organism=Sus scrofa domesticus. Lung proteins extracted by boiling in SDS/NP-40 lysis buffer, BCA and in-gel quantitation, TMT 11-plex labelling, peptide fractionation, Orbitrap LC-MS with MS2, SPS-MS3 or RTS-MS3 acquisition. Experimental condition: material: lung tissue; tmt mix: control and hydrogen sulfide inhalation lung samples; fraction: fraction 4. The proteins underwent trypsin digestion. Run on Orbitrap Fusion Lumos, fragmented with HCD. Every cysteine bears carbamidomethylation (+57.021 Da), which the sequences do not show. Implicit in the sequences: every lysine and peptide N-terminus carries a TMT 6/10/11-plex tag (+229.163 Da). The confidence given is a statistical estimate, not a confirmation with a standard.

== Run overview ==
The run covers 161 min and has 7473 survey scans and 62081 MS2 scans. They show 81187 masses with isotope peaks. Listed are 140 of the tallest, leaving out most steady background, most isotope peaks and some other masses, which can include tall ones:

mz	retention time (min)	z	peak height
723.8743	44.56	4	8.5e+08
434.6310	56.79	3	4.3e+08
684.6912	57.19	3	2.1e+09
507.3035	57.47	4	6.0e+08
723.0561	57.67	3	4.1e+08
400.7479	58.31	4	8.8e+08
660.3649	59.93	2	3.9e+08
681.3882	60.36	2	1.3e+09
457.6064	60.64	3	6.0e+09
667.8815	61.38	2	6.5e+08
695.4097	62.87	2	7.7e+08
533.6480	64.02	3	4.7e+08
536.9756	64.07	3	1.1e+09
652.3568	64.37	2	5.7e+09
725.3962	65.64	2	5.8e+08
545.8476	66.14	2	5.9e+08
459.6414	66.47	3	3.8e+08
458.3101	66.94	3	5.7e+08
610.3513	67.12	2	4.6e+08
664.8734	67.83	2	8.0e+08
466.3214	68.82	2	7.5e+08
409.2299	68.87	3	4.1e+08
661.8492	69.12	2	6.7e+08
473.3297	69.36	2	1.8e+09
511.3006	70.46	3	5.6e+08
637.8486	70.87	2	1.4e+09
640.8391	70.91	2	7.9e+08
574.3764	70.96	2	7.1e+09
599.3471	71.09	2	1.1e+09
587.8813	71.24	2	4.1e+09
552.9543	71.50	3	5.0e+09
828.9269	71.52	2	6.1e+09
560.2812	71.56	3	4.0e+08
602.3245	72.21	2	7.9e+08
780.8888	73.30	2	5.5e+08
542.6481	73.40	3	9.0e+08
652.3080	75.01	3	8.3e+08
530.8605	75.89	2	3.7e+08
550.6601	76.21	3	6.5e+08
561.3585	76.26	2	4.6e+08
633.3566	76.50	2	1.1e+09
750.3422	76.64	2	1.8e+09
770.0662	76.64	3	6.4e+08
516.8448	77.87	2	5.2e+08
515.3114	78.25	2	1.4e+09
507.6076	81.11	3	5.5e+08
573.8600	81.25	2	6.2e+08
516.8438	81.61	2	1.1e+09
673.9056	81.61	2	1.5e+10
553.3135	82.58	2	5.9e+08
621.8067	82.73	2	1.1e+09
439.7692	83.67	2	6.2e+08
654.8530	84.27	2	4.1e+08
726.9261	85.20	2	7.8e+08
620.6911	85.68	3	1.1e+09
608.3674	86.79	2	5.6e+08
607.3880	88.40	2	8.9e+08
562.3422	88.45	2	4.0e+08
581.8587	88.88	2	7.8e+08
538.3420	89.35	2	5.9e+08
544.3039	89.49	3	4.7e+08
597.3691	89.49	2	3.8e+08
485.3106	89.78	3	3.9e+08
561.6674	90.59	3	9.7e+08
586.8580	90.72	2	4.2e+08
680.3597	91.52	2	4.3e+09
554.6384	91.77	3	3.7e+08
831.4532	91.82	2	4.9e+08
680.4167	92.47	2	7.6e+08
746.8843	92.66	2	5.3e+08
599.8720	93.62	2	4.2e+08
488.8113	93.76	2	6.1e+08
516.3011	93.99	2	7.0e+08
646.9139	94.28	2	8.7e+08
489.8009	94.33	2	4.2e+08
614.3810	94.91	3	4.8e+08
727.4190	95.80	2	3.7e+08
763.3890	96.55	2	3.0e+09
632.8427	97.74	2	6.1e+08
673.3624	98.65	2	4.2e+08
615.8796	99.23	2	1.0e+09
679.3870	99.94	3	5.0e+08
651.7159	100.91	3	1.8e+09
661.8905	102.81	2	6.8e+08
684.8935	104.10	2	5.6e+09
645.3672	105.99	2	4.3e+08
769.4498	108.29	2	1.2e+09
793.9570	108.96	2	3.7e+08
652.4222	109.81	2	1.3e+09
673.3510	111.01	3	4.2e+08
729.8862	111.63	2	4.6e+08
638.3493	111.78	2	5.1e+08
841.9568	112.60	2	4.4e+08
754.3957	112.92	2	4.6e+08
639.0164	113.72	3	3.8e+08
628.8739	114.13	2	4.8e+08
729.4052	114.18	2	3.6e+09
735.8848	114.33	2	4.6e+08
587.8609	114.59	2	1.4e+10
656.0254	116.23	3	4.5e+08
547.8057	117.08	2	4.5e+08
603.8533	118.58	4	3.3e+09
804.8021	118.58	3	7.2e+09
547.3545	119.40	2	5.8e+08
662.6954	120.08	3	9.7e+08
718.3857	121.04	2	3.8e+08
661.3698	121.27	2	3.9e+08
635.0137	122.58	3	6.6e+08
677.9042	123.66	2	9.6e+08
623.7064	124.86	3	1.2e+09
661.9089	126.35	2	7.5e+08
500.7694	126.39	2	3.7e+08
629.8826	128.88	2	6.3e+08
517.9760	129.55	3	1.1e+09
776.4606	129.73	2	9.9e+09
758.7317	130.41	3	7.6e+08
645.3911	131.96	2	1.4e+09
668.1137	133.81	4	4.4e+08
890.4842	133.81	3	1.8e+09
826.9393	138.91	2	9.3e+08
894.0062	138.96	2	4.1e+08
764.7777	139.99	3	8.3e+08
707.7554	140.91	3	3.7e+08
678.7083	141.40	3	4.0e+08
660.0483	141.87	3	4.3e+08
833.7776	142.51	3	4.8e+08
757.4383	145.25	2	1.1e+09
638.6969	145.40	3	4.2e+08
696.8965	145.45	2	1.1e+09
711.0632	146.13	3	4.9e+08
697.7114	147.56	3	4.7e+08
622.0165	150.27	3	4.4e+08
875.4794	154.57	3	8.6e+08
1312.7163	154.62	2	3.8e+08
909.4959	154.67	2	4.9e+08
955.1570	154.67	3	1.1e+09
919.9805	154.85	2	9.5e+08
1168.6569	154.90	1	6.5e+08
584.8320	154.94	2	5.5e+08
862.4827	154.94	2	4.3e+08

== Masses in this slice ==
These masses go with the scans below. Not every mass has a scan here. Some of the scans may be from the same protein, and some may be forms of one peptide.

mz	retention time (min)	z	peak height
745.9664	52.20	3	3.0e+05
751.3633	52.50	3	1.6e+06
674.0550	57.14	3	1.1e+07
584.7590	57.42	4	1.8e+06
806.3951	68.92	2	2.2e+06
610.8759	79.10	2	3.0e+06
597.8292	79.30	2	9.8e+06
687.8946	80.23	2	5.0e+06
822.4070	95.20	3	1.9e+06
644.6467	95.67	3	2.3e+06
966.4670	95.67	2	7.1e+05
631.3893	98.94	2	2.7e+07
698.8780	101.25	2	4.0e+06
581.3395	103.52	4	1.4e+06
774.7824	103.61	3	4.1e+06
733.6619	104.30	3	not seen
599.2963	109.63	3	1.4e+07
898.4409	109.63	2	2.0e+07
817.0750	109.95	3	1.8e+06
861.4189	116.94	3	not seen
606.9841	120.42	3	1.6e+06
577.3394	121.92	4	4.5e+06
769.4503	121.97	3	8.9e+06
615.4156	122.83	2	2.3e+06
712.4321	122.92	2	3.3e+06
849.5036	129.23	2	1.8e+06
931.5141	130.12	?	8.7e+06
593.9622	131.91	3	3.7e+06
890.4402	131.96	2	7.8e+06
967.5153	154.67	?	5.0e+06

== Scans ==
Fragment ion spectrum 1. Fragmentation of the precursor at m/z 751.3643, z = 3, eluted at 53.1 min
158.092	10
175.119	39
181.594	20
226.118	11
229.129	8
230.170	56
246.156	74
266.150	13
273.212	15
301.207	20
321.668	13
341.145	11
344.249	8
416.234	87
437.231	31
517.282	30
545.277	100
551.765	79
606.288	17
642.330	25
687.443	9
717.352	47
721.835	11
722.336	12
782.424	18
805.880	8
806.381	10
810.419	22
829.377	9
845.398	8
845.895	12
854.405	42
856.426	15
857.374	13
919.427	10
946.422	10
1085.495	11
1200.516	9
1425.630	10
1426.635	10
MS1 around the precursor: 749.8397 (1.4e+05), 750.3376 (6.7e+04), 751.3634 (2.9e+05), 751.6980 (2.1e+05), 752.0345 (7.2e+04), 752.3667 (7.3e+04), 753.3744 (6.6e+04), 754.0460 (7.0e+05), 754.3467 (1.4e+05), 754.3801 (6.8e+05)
Peaks accounted for: 175.119 y1; 246.156 y2; 717.352 y7; 437.231 y8²⁺; 551.765 y11²⁺; 721.835 y14²⁺; 805.880 y16²⁺; 854.405 y17²⁺; 301.207 b1; 416.234 b2; 545.277 b3; 642.330 b4; 810.419 b6; 158.092 y1-NH3; 229.129 y2-NH3; 856.426 y8-NH3; 1085.495 y11-NH3; 1200.516 y12-NH3; 1425.630 y14-NH3; 845.398 y17-H2O²⁺; 845.895 y17-NH3²⁺; 273.212 a1; 517.282 a3; 782.424 a6; 226.118 int. PQ; 266.150 int. PPA; 341.145 int. PQD; 606.288 int. PPAPQD; 230.170 whole tag; 722.336 y14²⁺+i; 806.381 y16²⁺+i; 1426.635 y14-NH3+i
Match: ADEPPAPQDGGDRPSASEAR (0.99)

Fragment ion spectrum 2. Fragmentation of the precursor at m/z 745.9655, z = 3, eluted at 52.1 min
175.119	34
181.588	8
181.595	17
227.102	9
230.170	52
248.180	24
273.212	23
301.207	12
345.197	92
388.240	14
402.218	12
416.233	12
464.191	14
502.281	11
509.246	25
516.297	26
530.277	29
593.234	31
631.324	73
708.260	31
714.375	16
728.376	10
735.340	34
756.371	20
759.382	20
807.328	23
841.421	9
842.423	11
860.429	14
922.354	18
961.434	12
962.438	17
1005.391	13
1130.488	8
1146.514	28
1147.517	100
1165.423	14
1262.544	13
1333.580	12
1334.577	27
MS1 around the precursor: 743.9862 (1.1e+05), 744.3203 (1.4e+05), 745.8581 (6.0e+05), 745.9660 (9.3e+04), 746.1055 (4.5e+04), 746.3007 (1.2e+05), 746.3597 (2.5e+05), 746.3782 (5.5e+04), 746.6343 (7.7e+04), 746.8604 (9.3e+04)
Peaks accounted for: 175.119 y1; 464.191 y3; 593.234 y4; 708.260 y5; 807.328 y6; 922.354 y7; 301.207 b1; 388.240 b2; 516.297 b3; 631.324 b4; 759.382 b5; 860.429 b6; 1005.391 y8-CH4SO; 1165.423 y9-CH4SO; 842.423 b6-H2O; 273.212 a1; 230.170 whole tag
Match: ASQDQTM(ox)CM(ox)DVDECER (0.99)

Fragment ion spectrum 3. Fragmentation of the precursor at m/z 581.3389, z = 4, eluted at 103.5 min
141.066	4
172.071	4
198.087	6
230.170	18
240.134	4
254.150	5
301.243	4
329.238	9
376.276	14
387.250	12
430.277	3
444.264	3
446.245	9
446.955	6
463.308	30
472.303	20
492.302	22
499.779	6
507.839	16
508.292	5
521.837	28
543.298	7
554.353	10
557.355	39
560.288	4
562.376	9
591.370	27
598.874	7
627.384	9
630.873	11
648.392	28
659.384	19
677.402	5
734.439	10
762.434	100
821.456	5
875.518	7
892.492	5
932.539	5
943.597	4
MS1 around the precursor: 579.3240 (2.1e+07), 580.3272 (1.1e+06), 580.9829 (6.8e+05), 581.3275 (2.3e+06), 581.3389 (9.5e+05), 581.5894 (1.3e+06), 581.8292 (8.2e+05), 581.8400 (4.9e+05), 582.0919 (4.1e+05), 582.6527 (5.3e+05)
Peaks accounted for: 376.276 y1; 463.308 y2; 562.376 y3; 677.402 y4; 821.456 y6; 892.492 y7; 387.250 b3²⁺; 943.597 b5; 472.303 b5²⁺; 521.837 b6²⁺; 557.355 b7²⁺; 630.873 b8²⁺; 659.384 b9²⁺; 230.170 whole tag
Match: KADIGVAM(ox)GIAGSDVSK (0.99)

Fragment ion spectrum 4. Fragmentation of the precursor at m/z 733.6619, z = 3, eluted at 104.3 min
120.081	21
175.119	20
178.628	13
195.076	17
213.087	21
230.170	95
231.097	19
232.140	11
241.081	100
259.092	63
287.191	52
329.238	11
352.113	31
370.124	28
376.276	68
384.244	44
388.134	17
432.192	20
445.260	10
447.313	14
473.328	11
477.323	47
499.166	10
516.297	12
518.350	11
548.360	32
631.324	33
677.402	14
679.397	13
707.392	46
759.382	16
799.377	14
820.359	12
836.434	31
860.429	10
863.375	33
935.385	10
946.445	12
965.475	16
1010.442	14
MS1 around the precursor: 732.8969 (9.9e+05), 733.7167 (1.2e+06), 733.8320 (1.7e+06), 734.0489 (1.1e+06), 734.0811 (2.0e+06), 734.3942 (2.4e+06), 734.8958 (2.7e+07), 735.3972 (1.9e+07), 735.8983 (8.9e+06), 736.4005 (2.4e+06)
Peaks accounted for: 175.119 y1; 820.359 y6; 935.385 y7; 445.260 b2; 516.297 b3; 631.324 b4; 759.382 b5; 860.429 b6; 230.170 whole tag
Match: TNADQTMCLDINECER (0.90)
Probably mixed in: GPPPEEEEEEEEEEEEEEATK (4+, m/z 733.83): 376.276 y1; 384.244 b2; 477.323 y2; 548.360 y3; 677.402 y4; 707.392 b5; 836.434 b6; 965.475 b7

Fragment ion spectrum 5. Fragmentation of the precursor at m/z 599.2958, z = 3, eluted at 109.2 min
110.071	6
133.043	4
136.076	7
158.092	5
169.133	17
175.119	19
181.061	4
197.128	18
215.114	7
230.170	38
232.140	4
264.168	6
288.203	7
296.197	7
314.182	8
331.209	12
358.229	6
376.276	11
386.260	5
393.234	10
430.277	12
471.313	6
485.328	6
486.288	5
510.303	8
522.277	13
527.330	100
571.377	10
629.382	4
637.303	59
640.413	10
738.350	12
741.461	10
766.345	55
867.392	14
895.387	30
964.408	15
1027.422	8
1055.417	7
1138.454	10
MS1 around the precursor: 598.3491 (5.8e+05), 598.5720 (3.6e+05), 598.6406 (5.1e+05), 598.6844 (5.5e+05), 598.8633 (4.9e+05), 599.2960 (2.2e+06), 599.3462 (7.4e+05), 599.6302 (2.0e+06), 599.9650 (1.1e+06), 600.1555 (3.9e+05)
Peaks accounted for: 175.119 y1; 232.140 y2; 331.209 y3; 430.277 y4; 527.330 y5; 264.168 y5²⁺; 640.413 y6; 741.461 y7; 393.234 b1; 522.277 b2; 637.303 b3; 766.345 b4; 895.387 b5; 1055.417 b6; 158.092 y1-NH3; 215.114 y2-NH3; 314.182 y3-NH3; 510.303 y5-NH3; 1138.454 b7-H2O; 738.350 a4; 867.392 a5; 1027.422 a6; 169.133 int. PV-CO; 197.128 int. PV; 296.197 int. PVV; 133.043 imm(C(cam)); 136.076 imm(Y); 230.170 whole tag
Match: YEDEECTLPVVGR (0.99)

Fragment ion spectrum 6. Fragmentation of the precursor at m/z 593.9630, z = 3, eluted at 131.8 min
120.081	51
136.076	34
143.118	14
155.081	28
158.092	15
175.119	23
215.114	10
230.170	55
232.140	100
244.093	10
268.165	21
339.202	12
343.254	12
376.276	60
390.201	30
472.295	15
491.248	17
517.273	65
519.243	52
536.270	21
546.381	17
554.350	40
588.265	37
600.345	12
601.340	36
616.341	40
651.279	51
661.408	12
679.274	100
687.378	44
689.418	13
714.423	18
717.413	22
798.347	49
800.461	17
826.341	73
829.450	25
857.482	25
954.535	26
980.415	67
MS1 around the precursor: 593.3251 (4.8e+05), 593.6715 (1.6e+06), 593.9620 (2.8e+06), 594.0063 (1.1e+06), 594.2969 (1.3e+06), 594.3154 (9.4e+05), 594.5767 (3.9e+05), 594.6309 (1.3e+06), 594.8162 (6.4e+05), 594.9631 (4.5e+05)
Peaks accounted for: 175.119 y1; 232.140 y2; 517.273 y5; 616.341 y6; 687.378 y7; 800.461 y8; 857.482 y9; 954.535 y10; 390.201 b1; 519.243 b2; 679.274 b3; 826.341 b4; 980.415 b6; 158.092 y1-NH3; 215.114 y2-NH3; 491.248 a2; 651.279 a3; 798.347 a4; 155.081 int. PG; 268.165 int. PGL; 339.202 int. PGLA; 120.081 imm(F); 230.170 whole tag
Match: CECFPGLAVGLDGR (0.99)

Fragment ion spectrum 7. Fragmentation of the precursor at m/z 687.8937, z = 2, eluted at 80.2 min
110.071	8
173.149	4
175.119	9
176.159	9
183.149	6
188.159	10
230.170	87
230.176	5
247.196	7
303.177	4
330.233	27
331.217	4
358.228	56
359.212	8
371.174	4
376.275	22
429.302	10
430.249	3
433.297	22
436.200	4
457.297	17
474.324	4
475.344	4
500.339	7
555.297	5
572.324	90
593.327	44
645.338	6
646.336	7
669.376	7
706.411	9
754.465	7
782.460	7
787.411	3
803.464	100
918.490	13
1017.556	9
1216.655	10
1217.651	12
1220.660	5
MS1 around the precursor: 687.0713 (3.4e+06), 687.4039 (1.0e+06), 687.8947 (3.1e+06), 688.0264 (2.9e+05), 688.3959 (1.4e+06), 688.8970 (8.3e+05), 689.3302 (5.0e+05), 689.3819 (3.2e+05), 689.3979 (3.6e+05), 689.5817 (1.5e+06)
Peaks accounted for: 376.275 y1; 433.297 y2; 593.327 y3; 706.411 y4; 803.464 y5; 918.490 y6; 1017.556 y7; 358.228 b1; 457.297 b2; 572.324 b3; 669.376 b4; 782.460 b5; 555.297 b3-NH3; 330.233 a1; 429.302 a2; 754.465 a5; 371.174 int. PIC; 230.170 whole tag
Match: QVDPICGK (0.99)

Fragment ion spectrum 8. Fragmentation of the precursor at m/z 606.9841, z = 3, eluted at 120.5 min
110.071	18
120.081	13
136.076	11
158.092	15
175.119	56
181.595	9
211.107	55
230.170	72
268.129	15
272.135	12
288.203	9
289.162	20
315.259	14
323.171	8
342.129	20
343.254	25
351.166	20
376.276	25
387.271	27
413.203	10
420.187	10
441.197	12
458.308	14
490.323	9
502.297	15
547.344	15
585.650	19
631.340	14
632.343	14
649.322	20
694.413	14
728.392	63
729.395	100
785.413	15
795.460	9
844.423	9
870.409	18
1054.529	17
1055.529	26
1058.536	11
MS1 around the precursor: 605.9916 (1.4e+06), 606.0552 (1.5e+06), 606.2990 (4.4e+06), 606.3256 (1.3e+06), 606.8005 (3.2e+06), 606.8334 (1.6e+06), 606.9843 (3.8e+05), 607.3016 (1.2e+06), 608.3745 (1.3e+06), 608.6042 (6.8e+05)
Peaks accounted for: 175.119 y1; 458.308 y4; 785.413 y7; 343.254 b1; 158.092 y1-NH3; 315.259 a1; 585.650 precursor-CH4SO³⁺; 230.170 whole tag
Match: LSM(ox)WDRPDDLIGR (0.90)
Probably mixed in: LFGFTENR (2+, m/z 606.83): 289.162 y2; 490.323 b2; 547.344 b3; 694.413 b4; 795.460 b5; 870.409 y7

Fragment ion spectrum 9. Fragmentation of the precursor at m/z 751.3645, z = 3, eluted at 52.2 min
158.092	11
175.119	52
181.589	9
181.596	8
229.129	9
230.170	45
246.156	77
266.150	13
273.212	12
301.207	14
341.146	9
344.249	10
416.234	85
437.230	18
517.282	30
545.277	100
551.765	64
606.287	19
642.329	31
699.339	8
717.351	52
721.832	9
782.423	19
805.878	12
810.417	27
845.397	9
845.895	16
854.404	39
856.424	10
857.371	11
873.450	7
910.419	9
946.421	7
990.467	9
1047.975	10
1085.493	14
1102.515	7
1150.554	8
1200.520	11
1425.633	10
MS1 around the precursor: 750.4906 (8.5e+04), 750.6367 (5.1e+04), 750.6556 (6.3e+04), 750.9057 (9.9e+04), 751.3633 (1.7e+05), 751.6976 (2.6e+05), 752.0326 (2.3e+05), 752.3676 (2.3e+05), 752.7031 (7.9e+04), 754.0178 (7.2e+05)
Same precursor as scan 1. The peaks in common include that scan's y1, y2, y7, y8²⁺, y11²⁺, y14²⁺, y16²⁺ and y17²⁺.
Peaks accounted for: 175.119 y1; 246.156 y2; 717.351 y7; 873.450 y8; 437.230 y8²⁺; 1102.515 y11; 551.765 y11²⁺; 721.832 y14²⁺; 805.878 y16²⁺; 854.404 y17²⁺; 301.207 b1; 416.234 b2; 545.277 b3; 642.329 b4; 810.417 b6; 1150.554 b9; 158.092 y1-NH3; 229.129 y2-NH3; 699.339 y7-H2O; 856.424 y8-NH3; 1085.493 y11-NH3; 1200.520 y12-NH3; 1425.633 y14-NH3; 845.397 y17-H2O²⁺; 845.895 y17-NH3²⁺; 910.419 y18-NH3²⁺; 273.212 a1; 517.282 a3; 782.423 a6; 266.150 int. PPA; 341.146 int. PQD; 606.287 int. PPAPQD; 230.170 whole tag
Match: ADEPPAPQDGGDRPSASEAR (0.99)

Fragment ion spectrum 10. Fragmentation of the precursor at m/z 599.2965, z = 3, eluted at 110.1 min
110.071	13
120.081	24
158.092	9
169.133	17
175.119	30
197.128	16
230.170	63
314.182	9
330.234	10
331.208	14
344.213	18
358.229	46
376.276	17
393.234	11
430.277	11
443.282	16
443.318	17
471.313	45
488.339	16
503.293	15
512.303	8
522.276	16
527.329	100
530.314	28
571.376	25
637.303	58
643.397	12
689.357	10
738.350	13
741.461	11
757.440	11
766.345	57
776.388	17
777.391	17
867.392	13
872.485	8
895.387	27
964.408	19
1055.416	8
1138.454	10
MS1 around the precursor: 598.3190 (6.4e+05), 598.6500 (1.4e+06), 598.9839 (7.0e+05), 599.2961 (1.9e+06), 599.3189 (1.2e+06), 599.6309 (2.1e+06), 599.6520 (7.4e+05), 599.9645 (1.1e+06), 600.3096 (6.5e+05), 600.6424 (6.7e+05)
Same precursor as scan 5. Recurring here: that scan's b4, b5, b6, y1, y3, y4, y5 and y7.
Peaks accounted for: 175.119 y1; 331.208 y3; 430.277 y4; 527.329 y5; 741.461 y7; 393.234 b1; 522.276 b2; 637.303 b3; 766.345 b4; 895.387 b5; 1055.416 b6; 158.092 y1-NH3; 314.182 y3-NH3; 1138.454 b7-H2O; 738.350 a4; 867.392 a5; 169.133 int. PV-CO; 197.128 int. PV; 230.170 whole tag
Match: YEDEECTLPVVGR (0.99)
Probably mixed in: NVSLNNFSADQVTR (3+, m/z 598.65): 443.282 b2; 503.293 y4; 530.314 b3; 643.397 b4; 689.357 y6; 757.440 b5; 776.388 y7

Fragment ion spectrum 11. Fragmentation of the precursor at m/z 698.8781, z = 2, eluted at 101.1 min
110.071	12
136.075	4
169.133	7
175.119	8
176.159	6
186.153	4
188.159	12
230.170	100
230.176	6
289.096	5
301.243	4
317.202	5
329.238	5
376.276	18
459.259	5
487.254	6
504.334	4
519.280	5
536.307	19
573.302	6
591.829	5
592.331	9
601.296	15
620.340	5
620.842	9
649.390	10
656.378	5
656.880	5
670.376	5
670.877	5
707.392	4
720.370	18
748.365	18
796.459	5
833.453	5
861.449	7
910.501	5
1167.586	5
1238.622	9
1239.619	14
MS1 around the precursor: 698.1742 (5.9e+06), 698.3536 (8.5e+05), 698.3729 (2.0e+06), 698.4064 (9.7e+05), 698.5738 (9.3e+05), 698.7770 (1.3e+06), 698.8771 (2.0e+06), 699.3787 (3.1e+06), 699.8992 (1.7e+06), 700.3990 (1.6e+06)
Peaks accounted for: 376.276 y1; 536.307 y2; 649.390 y3; 796.459 y4; 910.501 y5; 487.254 b2; 601.296 b3; 748.365 b4; 861.449 b5; 519.280 y2-NH3; 459.259 a2; 573.302 a3; 720.370 a4; 833.453 a5; 230.170 whole tag
Match: PCNFICK (0.99)

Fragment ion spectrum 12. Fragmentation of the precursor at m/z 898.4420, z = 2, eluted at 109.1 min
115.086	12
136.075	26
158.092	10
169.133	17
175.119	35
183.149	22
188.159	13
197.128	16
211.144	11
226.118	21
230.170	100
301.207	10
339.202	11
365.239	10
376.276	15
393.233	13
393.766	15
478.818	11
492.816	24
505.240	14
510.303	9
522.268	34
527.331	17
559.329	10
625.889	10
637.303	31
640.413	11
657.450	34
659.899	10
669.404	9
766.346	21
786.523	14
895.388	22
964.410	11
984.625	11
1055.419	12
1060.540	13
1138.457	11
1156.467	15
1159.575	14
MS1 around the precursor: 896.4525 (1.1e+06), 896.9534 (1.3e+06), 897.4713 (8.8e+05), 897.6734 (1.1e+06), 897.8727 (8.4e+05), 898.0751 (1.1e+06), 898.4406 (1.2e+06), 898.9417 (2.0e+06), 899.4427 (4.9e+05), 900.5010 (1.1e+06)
Same neutral mass as scan 10, in a different charge state. Recurring here: scan 10's b1, b3, b4, b5, b6, y1 and y5.
Peaks accounted for: 175.119 y1; 527.331 y5; 640.413 y6; 1159.575 y10; 393.233 b1; 637.303 b3; 766.346 b4; 895.388 b5; 1055.419 b6; 1156.467 b7; 158.092 y1-NH3; 510.303 y5-NH3; 1138.457 b7-H2O; 365.239 a1; 136.075 imm(Y); 230.170 whole tag
Match: YEDEECTLPVVGR (0.99)
Probably mixed in: AQKPTPPASPTPQPAPERPPSSPVYEDAAPLQAEPSYR (5+, m/z 897.47): 522.268 y4; 786.523 b3; 984.625 b5; 1060.540 y9

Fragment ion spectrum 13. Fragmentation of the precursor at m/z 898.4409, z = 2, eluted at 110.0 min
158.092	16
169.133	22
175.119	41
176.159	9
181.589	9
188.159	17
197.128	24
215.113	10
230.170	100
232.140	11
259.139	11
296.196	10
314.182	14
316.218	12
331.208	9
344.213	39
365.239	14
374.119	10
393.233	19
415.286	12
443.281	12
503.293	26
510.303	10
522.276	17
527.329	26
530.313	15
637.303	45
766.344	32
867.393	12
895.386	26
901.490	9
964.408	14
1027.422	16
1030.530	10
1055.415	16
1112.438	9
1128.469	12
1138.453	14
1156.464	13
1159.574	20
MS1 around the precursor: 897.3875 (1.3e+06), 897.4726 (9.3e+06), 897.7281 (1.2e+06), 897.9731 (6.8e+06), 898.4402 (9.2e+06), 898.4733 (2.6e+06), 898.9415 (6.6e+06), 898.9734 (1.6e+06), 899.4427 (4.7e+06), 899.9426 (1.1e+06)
The same neutral mass as scan 10, in a different charge state and at about the same time. The peaks in common include that scan's b2, b3, b4, b5, b6, y1, y3 and y5.
Peaks accounted for: 175.119 y1; 232.140 y2; 331.208 y3; 527.329 y5; 901.490 y8; 1030.530 y9; 1159.574 y10; 393.233 b1; 522.276 b2; 637.303 b3; 766.344 b4; 895.386 b5; 1055.415 b6; 1156.464 b7; 158.092 y1-NH3; 215.113 y2-NH3; 314.182 y3-NH3; 510.303 y5-NH3; 1138.453 b7-H2O; 365.239 a1; 867.393 a5; 1027.422 a6; 1128.469 a7; 169.133 int. PV-CO; 197.128 int. PV; 296.196 int. PVV; 374.119 int. EDE; 230.170 whole tag
Match: YEDEECTLPVVGR (0.99)

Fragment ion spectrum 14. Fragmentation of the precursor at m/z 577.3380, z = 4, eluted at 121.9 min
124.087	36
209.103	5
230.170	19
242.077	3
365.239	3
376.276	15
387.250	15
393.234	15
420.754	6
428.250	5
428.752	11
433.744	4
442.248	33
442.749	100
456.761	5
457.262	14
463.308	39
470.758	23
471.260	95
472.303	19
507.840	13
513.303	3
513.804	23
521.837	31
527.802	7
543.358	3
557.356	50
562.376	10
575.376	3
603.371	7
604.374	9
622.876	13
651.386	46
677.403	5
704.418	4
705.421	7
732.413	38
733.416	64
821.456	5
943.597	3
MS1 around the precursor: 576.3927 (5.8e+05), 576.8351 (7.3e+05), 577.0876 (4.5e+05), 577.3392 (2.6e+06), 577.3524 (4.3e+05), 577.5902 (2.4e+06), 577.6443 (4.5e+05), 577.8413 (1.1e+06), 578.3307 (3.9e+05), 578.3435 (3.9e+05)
Against scan 3, this peptide measures about 16.00 Da lighter. The peaks in common include that scan's b5²⁺, b6²⁺, b7²⁺, y1, y2, y3, y4 and y6. Moved by the same mass, divided by the ion's charge: scan 3's b8²⁺ to 622.876, b9²⁺ to 651.386.
Peaks accounted for: 376.276 y1; 463.308 y2; 562.376 y3; 677.403 y4; 821.456 y6; 387.250 b3²⁺; 943.597 b5; 472.303 b5²⁺; 521.837 b6²⁺; 557.356 b7²⁺; 622.876 b8²⁺; 651.386 b9²⁺; 230.170 whole tag
Match: KADIGVAMGIAGSDVSK (0.99)

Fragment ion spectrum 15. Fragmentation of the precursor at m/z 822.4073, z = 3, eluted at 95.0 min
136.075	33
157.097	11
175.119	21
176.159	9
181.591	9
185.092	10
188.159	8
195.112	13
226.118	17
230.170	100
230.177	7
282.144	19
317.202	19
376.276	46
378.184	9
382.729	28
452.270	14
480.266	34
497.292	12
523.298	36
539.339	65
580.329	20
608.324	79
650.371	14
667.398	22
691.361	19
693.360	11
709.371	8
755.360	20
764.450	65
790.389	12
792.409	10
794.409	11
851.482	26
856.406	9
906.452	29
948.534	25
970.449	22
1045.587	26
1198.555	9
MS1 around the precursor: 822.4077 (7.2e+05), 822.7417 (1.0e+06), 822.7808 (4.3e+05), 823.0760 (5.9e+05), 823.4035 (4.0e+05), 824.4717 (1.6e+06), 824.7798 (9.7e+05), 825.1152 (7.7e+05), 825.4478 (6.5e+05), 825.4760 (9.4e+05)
Peaks accounted for: 376.276 y1; 539.339 y2; 667.398 y3; 764.450 y4; 382.729 y4²⁺; 851.482 y5; 948.534 y6; 1045.587 y7; 523.298 y7²⁺; 317.202 b1; 480.266 b2; 608.324 b3; 755.360 b4; 856.406 b5; 970.449 b6; 650.371 y3-NH3; 691.361 b4-CH4SO; 792.409 b5-CH4SO; 906.452 b6-CH4SO; 1198.555 b8-CH4SO; 452.270 a2; 580.329 a3; 157.097 int. PS-CO; 185.092 int. PS; 195.112 int. PP; 226.118 int. PQ; 282.144 int. PPS; 136.075 imm(Y); 230.170 whole tag
Match: SYQM(ox)TNYESAPPSPQYK (0.99)

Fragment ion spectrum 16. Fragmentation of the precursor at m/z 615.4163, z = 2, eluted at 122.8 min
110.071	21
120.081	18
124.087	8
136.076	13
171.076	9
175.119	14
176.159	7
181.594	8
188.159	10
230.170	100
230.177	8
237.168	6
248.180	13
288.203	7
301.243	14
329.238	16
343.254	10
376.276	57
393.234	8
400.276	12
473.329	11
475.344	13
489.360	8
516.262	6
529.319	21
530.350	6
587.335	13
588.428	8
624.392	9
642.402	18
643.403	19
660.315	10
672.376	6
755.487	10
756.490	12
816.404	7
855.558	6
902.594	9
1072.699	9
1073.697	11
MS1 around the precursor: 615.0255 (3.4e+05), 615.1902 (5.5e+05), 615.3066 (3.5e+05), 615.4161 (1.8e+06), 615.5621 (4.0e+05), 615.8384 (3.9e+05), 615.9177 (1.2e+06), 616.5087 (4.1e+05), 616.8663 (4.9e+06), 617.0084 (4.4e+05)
Peaks accounted for: 376.276 y1; 475.344 y2; 588.428 y3; 329.238 b1; 400.276 b2; 529.319 b3; 642.402 b4; 755.487 b5; 624.392 b4-H2O; 301.243 a1; 230.170 whole tag
Match: VAELLVK (0.99)

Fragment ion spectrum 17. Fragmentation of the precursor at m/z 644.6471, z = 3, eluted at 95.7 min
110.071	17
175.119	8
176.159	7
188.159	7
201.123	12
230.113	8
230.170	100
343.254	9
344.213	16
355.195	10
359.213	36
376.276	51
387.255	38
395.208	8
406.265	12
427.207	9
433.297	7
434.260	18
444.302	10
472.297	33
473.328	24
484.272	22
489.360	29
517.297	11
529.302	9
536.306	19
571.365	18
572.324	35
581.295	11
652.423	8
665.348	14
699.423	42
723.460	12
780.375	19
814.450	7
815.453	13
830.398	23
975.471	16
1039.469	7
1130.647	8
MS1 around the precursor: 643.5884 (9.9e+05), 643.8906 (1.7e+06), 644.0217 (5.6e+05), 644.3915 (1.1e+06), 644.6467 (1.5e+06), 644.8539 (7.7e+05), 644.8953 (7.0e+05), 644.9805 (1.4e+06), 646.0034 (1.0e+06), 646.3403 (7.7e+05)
Peaks accounted for: 376.276 y1; 536.306 y2; 665.348 y3; 780.375 y4; 434.260 b2; 581.295 b3; 1039.469 b8; 517.297 b3-CH4SO; 975.471 b8-CH4SO; 406.265 a2; 230.170 whole tag
Match: GFM(ox)TNGADIDECK (0.99)

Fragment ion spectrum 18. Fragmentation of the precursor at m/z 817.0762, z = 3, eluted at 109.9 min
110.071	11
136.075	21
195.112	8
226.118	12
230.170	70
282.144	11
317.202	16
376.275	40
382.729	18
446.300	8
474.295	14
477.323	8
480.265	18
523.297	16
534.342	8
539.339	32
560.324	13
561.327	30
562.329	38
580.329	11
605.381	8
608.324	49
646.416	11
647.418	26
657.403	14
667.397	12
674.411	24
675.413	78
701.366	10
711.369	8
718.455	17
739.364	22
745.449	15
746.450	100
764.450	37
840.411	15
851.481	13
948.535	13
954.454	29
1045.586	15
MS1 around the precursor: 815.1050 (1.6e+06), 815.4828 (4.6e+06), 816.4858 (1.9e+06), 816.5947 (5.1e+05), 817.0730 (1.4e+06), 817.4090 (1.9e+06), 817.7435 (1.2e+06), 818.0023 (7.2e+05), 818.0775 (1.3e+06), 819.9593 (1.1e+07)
Relative to scan 15, this peptide measures about 15.99 Da lighter. Recurring here: that scan's y2, y3, y4, y4²⁺, y5, y6, y7 and y7²⁺. Moved by the same mass: that scan's b4 to 739.364, b5 to 840.411, b6 to 954.454.
Peaks accounted for: 376.275 y1; 539.339 y2; 667.397 y3; 764.450 y4; 382.729 y4²⁺; 851.481 y5; 948.535 y6; 1045.586 y7; 523.297 y7²⁺; 317.202 b1; 480.265 b2; 608.324 b3; 739.364 b4; 840.411 b5; 954.454 b6; 580.329 a3; 711.369 a4; 195.112 int. PP; 226.118 int. PQ; 282.144 int. PPS; 136.075 imm(Y); 230.170 whole tag
Match: SYQMTNYESAPPSPQYK (0.99)

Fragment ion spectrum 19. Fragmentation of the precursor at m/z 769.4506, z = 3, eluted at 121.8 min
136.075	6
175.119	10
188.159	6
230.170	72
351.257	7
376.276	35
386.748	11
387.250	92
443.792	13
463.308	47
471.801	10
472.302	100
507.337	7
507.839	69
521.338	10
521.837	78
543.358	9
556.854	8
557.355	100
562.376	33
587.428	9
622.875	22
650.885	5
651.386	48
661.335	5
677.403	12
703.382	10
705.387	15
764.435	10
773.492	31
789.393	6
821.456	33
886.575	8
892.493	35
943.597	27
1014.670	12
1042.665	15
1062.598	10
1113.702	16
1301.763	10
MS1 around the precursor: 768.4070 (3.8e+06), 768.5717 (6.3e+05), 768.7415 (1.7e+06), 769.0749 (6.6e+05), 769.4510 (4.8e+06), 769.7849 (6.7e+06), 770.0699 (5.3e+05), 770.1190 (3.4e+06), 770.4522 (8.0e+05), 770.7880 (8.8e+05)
Same neutral mass as scan 14, in a different charge state and at about the same time. Shared peaks include that scan's b7²⁺, b8²⁺, b9²⁺, y1, y2, y3, y4 and y6.
Peaks accounted for: 376.276 y1; 463.308 y2; 562.376 y3; 677.403 y4; 764.435 y5; 821.456 y6; 892.493 y7; 1062.598 y9; 587.428 b1; 773.492 b3; 387.250 b3²⁺; 886.575 b4; 443.792 b4²⁺; 943.597 b5; 472.302 b5²⁺; 1042.665 b6; 521.837 b6²⁺; 1113.702 b7; 557.355 b7²⁺; 622.875 b8²⁺; 1301.763 b9; 651.386 b9²⁺; 1014.670 a6; 230.170 whole tag
Match: KADIGVAMGIAGSDVSK (0.99)

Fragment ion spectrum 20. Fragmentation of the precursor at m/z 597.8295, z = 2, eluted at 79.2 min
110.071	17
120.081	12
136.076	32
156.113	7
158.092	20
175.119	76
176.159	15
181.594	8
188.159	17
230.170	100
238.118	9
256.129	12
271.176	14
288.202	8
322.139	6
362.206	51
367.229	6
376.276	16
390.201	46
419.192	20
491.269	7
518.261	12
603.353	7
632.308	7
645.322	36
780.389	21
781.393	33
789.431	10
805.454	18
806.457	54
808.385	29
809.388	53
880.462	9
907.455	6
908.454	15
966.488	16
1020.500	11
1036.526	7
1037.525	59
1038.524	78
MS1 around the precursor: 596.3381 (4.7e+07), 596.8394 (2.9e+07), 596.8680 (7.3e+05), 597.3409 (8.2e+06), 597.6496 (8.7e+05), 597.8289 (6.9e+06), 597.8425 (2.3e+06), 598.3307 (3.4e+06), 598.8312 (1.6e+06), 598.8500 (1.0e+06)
Peaks accounted for: 175.119 y1; 288.202 y2; 805.454 y7; 390.201 b1; 645.322 b4; 808.385 b5; 907.455 b6; 158.092 y1-NH3; 271.176 y2-NH3; 362.206 a1; 780.389 a5; 238.118 int. PTG-H2O; 256.129 int. PTG; 322.139 int. TGY; 419.192 int. PTGY; 518.261 int. PTGYV; 136.076 imm(Y); 230.170 whole tag
Match: CPTGYVLR (0.99)

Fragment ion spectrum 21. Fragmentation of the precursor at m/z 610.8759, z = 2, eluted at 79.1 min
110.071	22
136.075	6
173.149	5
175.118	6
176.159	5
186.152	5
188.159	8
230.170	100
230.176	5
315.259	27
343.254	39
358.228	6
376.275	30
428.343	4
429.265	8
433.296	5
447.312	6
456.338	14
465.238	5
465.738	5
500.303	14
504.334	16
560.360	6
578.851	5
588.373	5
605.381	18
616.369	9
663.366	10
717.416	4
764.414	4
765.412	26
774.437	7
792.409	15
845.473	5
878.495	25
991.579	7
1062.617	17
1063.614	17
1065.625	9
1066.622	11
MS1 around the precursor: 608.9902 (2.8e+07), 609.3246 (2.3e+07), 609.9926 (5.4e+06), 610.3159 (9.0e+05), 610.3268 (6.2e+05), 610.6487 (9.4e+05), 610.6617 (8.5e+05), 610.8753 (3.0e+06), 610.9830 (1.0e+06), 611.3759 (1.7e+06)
Peaks accounted for: 376.275 y1; 447.312 y2; 504.334 y3; 605.381 y4; 765.412 y5; 878.495 y6; 343.254 b1; 456.338 b2; 616.369 b3; 717.416 b4; 774.437 b5; 845.473 b6; 315.259 a1; 428.343 a2; 588.373 a3; 230.170 whole tag
Match: IICTGAK (0.99)

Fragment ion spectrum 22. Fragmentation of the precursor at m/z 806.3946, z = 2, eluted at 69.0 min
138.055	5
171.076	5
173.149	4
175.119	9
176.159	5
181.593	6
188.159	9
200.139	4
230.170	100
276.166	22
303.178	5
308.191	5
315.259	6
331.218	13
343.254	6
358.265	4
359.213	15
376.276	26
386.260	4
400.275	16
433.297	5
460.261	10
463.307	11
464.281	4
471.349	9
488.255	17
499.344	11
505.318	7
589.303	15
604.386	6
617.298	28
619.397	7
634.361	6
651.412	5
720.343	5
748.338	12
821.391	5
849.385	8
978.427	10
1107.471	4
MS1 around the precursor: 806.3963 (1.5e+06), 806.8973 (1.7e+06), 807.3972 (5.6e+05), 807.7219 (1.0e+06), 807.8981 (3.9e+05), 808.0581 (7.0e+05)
Peaks accounted for: 376.276 y1; 505.318 y2; 634.361 y3; 359.213 b1; 488.255 b2; 617.298 b3; 748.338 b4; 849.385 b5; 978.427 b6; 1107.471 b7; 358.265 y1-H2O; 331.218 a1; 460.261 a2; 589.303 a3; 720.343 a4; 821.391 a5; 230.170 whole tag
Match: EEEMTEEEK (0.99)

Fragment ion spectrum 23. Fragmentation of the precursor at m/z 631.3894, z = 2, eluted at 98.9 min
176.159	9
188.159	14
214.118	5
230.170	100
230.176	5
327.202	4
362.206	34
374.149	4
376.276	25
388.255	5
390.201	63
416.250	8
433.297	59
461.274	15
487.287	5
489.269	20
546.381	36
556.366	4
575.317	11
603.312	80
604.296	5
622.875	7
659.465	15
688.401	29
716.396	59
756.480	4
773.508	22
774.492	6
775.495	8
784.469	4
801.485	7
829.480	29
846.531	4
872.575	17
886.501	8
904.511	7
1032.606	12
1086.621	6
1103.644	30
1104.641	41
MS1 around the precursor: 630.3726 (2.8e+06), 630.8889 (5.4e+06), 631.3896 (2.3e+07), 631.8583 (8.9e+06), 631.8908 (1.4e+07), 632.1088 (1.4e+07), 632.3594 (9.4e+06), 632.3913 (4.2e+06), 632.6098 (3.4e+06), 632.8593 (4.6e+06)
Peaks accounted for: 376.276 y1; 433.297 y2; 546.381 y3; 659.465 y4; 773.508 y5; 872.575 y6; 390.201 b1; 489.269 b2; 603.312 b3; 716.396 b4; 829.480 b5; 886.501 b6; 756.480 y5-NH3; 362.206 a1; 461.274 a2; 575.317 a3; 688.401 a4; 801.485 a5; 622.875 precursor-NH3²⁺; 214.118 int. VN; 327.202 int. VNL; 230.170 whole tag
Match: CVNLIGK (0.99)

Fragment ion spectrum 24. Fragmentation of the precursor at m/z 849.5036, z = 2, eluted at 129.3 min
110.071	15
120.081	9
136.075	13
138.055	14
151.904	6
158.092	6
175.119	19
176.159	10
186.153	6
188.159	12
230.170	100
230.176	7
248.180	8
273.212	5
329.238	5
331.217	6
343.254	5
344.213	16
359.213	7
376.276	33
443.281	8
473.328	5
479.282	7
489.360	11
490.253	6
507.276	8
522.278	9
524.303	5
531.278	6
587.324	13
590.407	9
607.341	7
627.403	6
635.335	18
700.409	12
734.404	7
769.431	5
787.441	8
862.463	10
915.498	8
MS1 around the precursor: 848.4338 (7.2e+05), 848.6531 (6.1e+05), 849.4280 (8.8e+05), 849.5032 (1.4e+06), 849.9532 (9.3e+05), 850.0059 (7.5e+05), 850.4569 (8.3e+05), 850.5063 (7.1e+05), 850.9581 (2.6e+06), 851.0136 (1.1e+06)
Peaks accounted for: 376.276 y1; 489.360 y2; 590.407 y3; 344.213 b1; 507.276 b2; 635.335 b3; 734.404 b4; 862.463 b5; 490.253 b2-NH3; 479.282 a2; 607.341 a3; 120.081 imm(F); 136.075 imm(Y); 230.170 whole tag
Match: NYQVQFVTLK (0.99)

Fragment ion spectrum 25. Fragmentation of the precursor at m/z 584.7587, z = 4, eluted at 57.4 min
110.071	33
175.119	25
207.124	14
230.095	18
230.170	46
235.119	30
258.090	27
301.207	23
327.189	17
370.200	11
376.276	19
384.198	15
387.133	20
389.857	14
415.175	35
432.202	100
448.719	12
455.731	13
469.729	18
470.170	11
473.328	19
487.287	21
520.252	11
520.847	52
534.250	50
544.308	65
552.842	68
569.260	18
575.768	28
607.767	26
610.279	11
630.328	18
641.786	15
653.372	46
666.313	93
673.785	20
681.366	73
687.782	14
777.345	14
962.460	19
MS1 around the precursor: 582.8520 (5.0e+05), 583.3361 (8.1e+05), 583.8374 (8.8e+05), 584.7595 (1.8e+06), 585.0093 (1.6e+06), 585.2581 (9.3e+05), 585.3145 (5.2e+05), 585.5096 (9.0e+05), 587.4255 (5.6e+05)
Peaks accounted for: 175.119 y1; 432.202 y3; 569.260 y4; 666.313 y5; 962.460 y8; 301.207 b1; 487.287 b2; 544.308 b3; 681.366 b4; 469.729 b6²⁺; 534.250 b7²⁺; 607.767 b8²⁺; 687.782 b9²⁺; 415.175 y3-NH3; 777.345 y6-NH3; 653.372 a4; 207.124 int. HP-CO; 230.095 int. PC-CO; 235.119 int. HP; 258.090 int. PC; 387.133 int. PCE; 110.071 imm(H); 230.170 whole tag
Match: AWGHPCEM(ox)CPAQPHPCR (0.99)

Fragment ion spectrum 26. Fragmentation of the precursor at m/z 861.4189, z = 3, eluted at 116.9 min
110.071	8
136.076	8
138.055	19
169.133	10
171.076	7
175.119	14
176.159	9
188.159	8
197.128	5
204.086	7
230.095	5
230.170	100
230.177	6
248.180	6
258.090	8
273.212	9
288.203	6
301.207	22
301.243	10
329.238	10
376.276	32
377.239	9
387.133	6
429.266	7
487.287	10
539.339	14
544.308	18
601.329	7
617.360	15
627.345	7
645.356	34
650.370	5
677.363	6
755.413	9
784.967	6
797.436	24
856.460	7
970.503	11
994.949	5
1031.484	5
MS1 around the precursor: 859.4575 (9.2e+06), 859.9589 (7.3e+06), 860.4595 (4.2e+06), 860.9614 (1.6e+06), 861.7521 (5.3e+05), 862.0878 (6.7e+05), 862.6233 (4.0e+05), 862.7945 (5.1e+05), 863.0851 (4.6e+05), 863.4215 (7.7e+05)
Peaks accounted for: 376.276 y1; 539.339 y2; 755.413 y4; 856.460 y5; 970.503 y6; 301.207 b1; 487.287 b2; 544.308 b3; 645.356 b4; 1031.484 b7; 650.370 y3-H2O; 627.345 b4-H2O; 273.212 a1; 617.360 a4; 387.133 int. PCE; 136.076 imm(Y); 230.170 whole tag
Match: AWGTPCEQCPPVNTSEYK (0.99)

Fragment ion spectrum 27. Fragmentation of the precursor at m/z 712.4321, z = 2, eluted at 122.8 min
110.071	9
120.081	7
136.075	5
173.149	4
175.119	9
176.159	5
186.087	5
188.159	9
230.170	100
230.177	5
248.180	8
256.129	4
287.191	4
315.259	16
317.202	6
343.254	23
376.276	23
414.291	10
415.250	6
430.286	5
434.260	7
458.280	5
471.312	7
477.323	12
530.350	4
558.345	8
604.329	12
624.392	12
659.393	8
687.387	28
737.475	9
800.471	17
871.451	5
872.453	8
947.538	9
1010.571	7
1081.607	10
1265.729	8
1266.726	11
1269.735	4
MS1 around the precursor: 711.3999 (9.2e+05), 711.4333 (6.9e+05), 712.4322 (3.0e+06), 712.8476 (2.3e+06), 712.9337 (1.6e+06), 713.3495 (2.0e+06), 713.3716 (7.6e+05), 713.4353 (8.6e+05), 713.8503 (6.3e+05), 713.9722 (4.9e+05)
Peaks accounted for: 376.276 y1; 477.323 y2; 624.392 y3; 737.475 y4; 1010.571 y7; 1081.607 y8; 343.254 b1; 414.291 b2; 471.312 b3; 558.345 b4; 687.387 b5; 800.471 b6; 947.538 b7; 315.259 a1; 530.350 a4; 659.393 a5; 120.081 imm(F); 230.170 whole tag
Match: LAGSELFTK (0.99)

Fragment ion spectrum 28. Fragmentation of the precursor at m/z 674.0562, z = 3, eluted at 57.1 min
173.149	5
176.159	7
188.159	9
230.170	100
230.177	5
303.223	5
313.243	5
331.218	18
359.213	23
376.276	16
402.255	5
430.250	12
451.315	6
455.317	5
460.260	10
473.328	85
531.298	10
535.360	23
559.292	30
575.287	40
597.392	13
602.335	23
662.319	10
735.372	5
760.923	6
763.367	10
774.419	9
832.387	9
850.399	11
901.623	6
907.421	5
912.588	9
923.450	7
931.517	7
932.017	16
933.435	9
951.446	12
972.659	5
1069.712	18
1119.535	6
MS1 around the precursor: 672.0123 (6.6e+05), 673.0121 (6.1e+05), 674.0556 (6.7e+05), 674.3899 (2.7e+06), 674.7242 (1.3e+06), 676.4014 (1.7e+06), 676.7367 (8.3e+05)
Peaks accounted for: 376.276 y1; 473.328 y2; 901.623 y4; 451.315 y4²⁺; 972.659 y5; 1069.712 y6; 535.360 y6²⁺; 331.218 b1; 460.260 b2; 455.317 y2-H2O; 832.387 b6-NH3; 933.435 b7-NH3; 303.223 a1; 597.392 int. PAAK; 230.170 whole tag
Match: TENSTSTPAAKPK with an M+1 precursor (0.80); else something unlisted (0.20)

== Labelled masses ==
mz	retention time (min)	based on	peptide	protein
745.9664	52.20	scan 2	ASQDQTM(ox)CM(ox)DVDECER	a variant or close relative of FBN1
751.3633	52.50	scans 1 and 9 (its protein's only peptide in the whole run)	ADEPPAPQDGGDRPSASEAR	TBC1D10B (rests on one peptide)
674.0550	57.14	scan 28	TENSTSTPAAKPK with an M+1 precursor (uncertain)	-
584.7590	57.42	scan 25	AWGHPCEM(ox)CPAQPHPCR	FBN1
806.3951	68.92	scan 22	EEEMTEEEK	Transcription elongation regulator 1 (A0A4X1SY11)
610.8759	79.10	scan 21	IICTGAK	GGCT
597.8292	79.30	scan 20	CPTGYVLR	FBN1
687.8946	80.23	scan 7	QVDPICGK	FBN1
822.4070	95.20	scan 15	SYQM(ox)TNYESAPPSPQYK	GGCT
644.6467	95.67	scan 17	GFM(ox)TNGADIDECK	FBN1
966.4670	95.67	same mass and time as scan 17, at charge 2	GFM(ox)TNGADIDECK	FBN1
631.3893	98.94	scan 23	CVNLIGK	FBN1
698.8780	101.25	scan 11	PCNFICK	FBN1
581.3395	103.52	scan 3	KADIGVAM(ox)GIAGSDVSK	ATP1A1
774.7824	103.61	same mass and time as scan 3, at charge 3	KADIGVAM(ox)GIAGSDVSK	ATP1A1
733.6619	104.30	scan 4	TNADQTMCLDINECER	FBN1
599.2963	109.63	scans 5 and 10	YEDEECTLPVVGR	FBN1
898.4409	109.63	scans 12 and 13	YEDEECTLPVVGR	FBN1
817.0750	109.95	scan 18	SYQMTNYESAPPSPQYK	GGCT
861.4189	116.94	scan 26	AWGTPCEQCPPVNTSEYK	FBN1
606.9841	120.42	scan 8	LSM(ox)WDRPDDLIGR	Transcription elongation regulator 1 (A0A4X1SY11)
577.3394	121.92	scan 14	KADIGVAMGIAGSDVSK	ATP1A1
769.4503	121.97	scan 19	KADIGVAMGIAGSDVSK	ATP1A1
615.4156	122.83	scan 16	VAELLVK	TDRD7
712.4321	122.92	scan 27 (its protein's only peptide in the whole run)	LAGSELFTK	ZC3H13 (rests on one peptide)
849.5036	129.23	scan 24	NYQVQFVTLK	General transcription factor 3C polypeptide 4 (A0A8D1TG77)
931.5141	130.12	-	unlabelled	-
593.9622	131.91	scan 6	CECFPGLAVGLDGR	FBN1
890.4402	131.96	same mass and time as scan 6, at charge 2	CECFPGLAVGLDGR	FBN1
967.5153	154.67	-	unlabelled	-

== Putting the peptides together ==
- Scans 2, 4, 5, 6, 7, 10, 11, 12, 13, 17, 20, 23, 25 and 26: 11 peptides of Fibrillin-1 (FBN1, Q9TV36) or of its close relatives.
- Scans 8 and 22: 2 peptides of Transcription elongation regulator 1 (A0A4X1SY11). These scans cover residues 536-544 and 581-593 of its 1143 residues.
- Scans 15, 18 and 21: 2 peptides of Gamma-glutamylcyclotransferase (GGCT, A0A8D0ZGK5). These scans cover residues 124-140 and 142-148 of its 188 residues.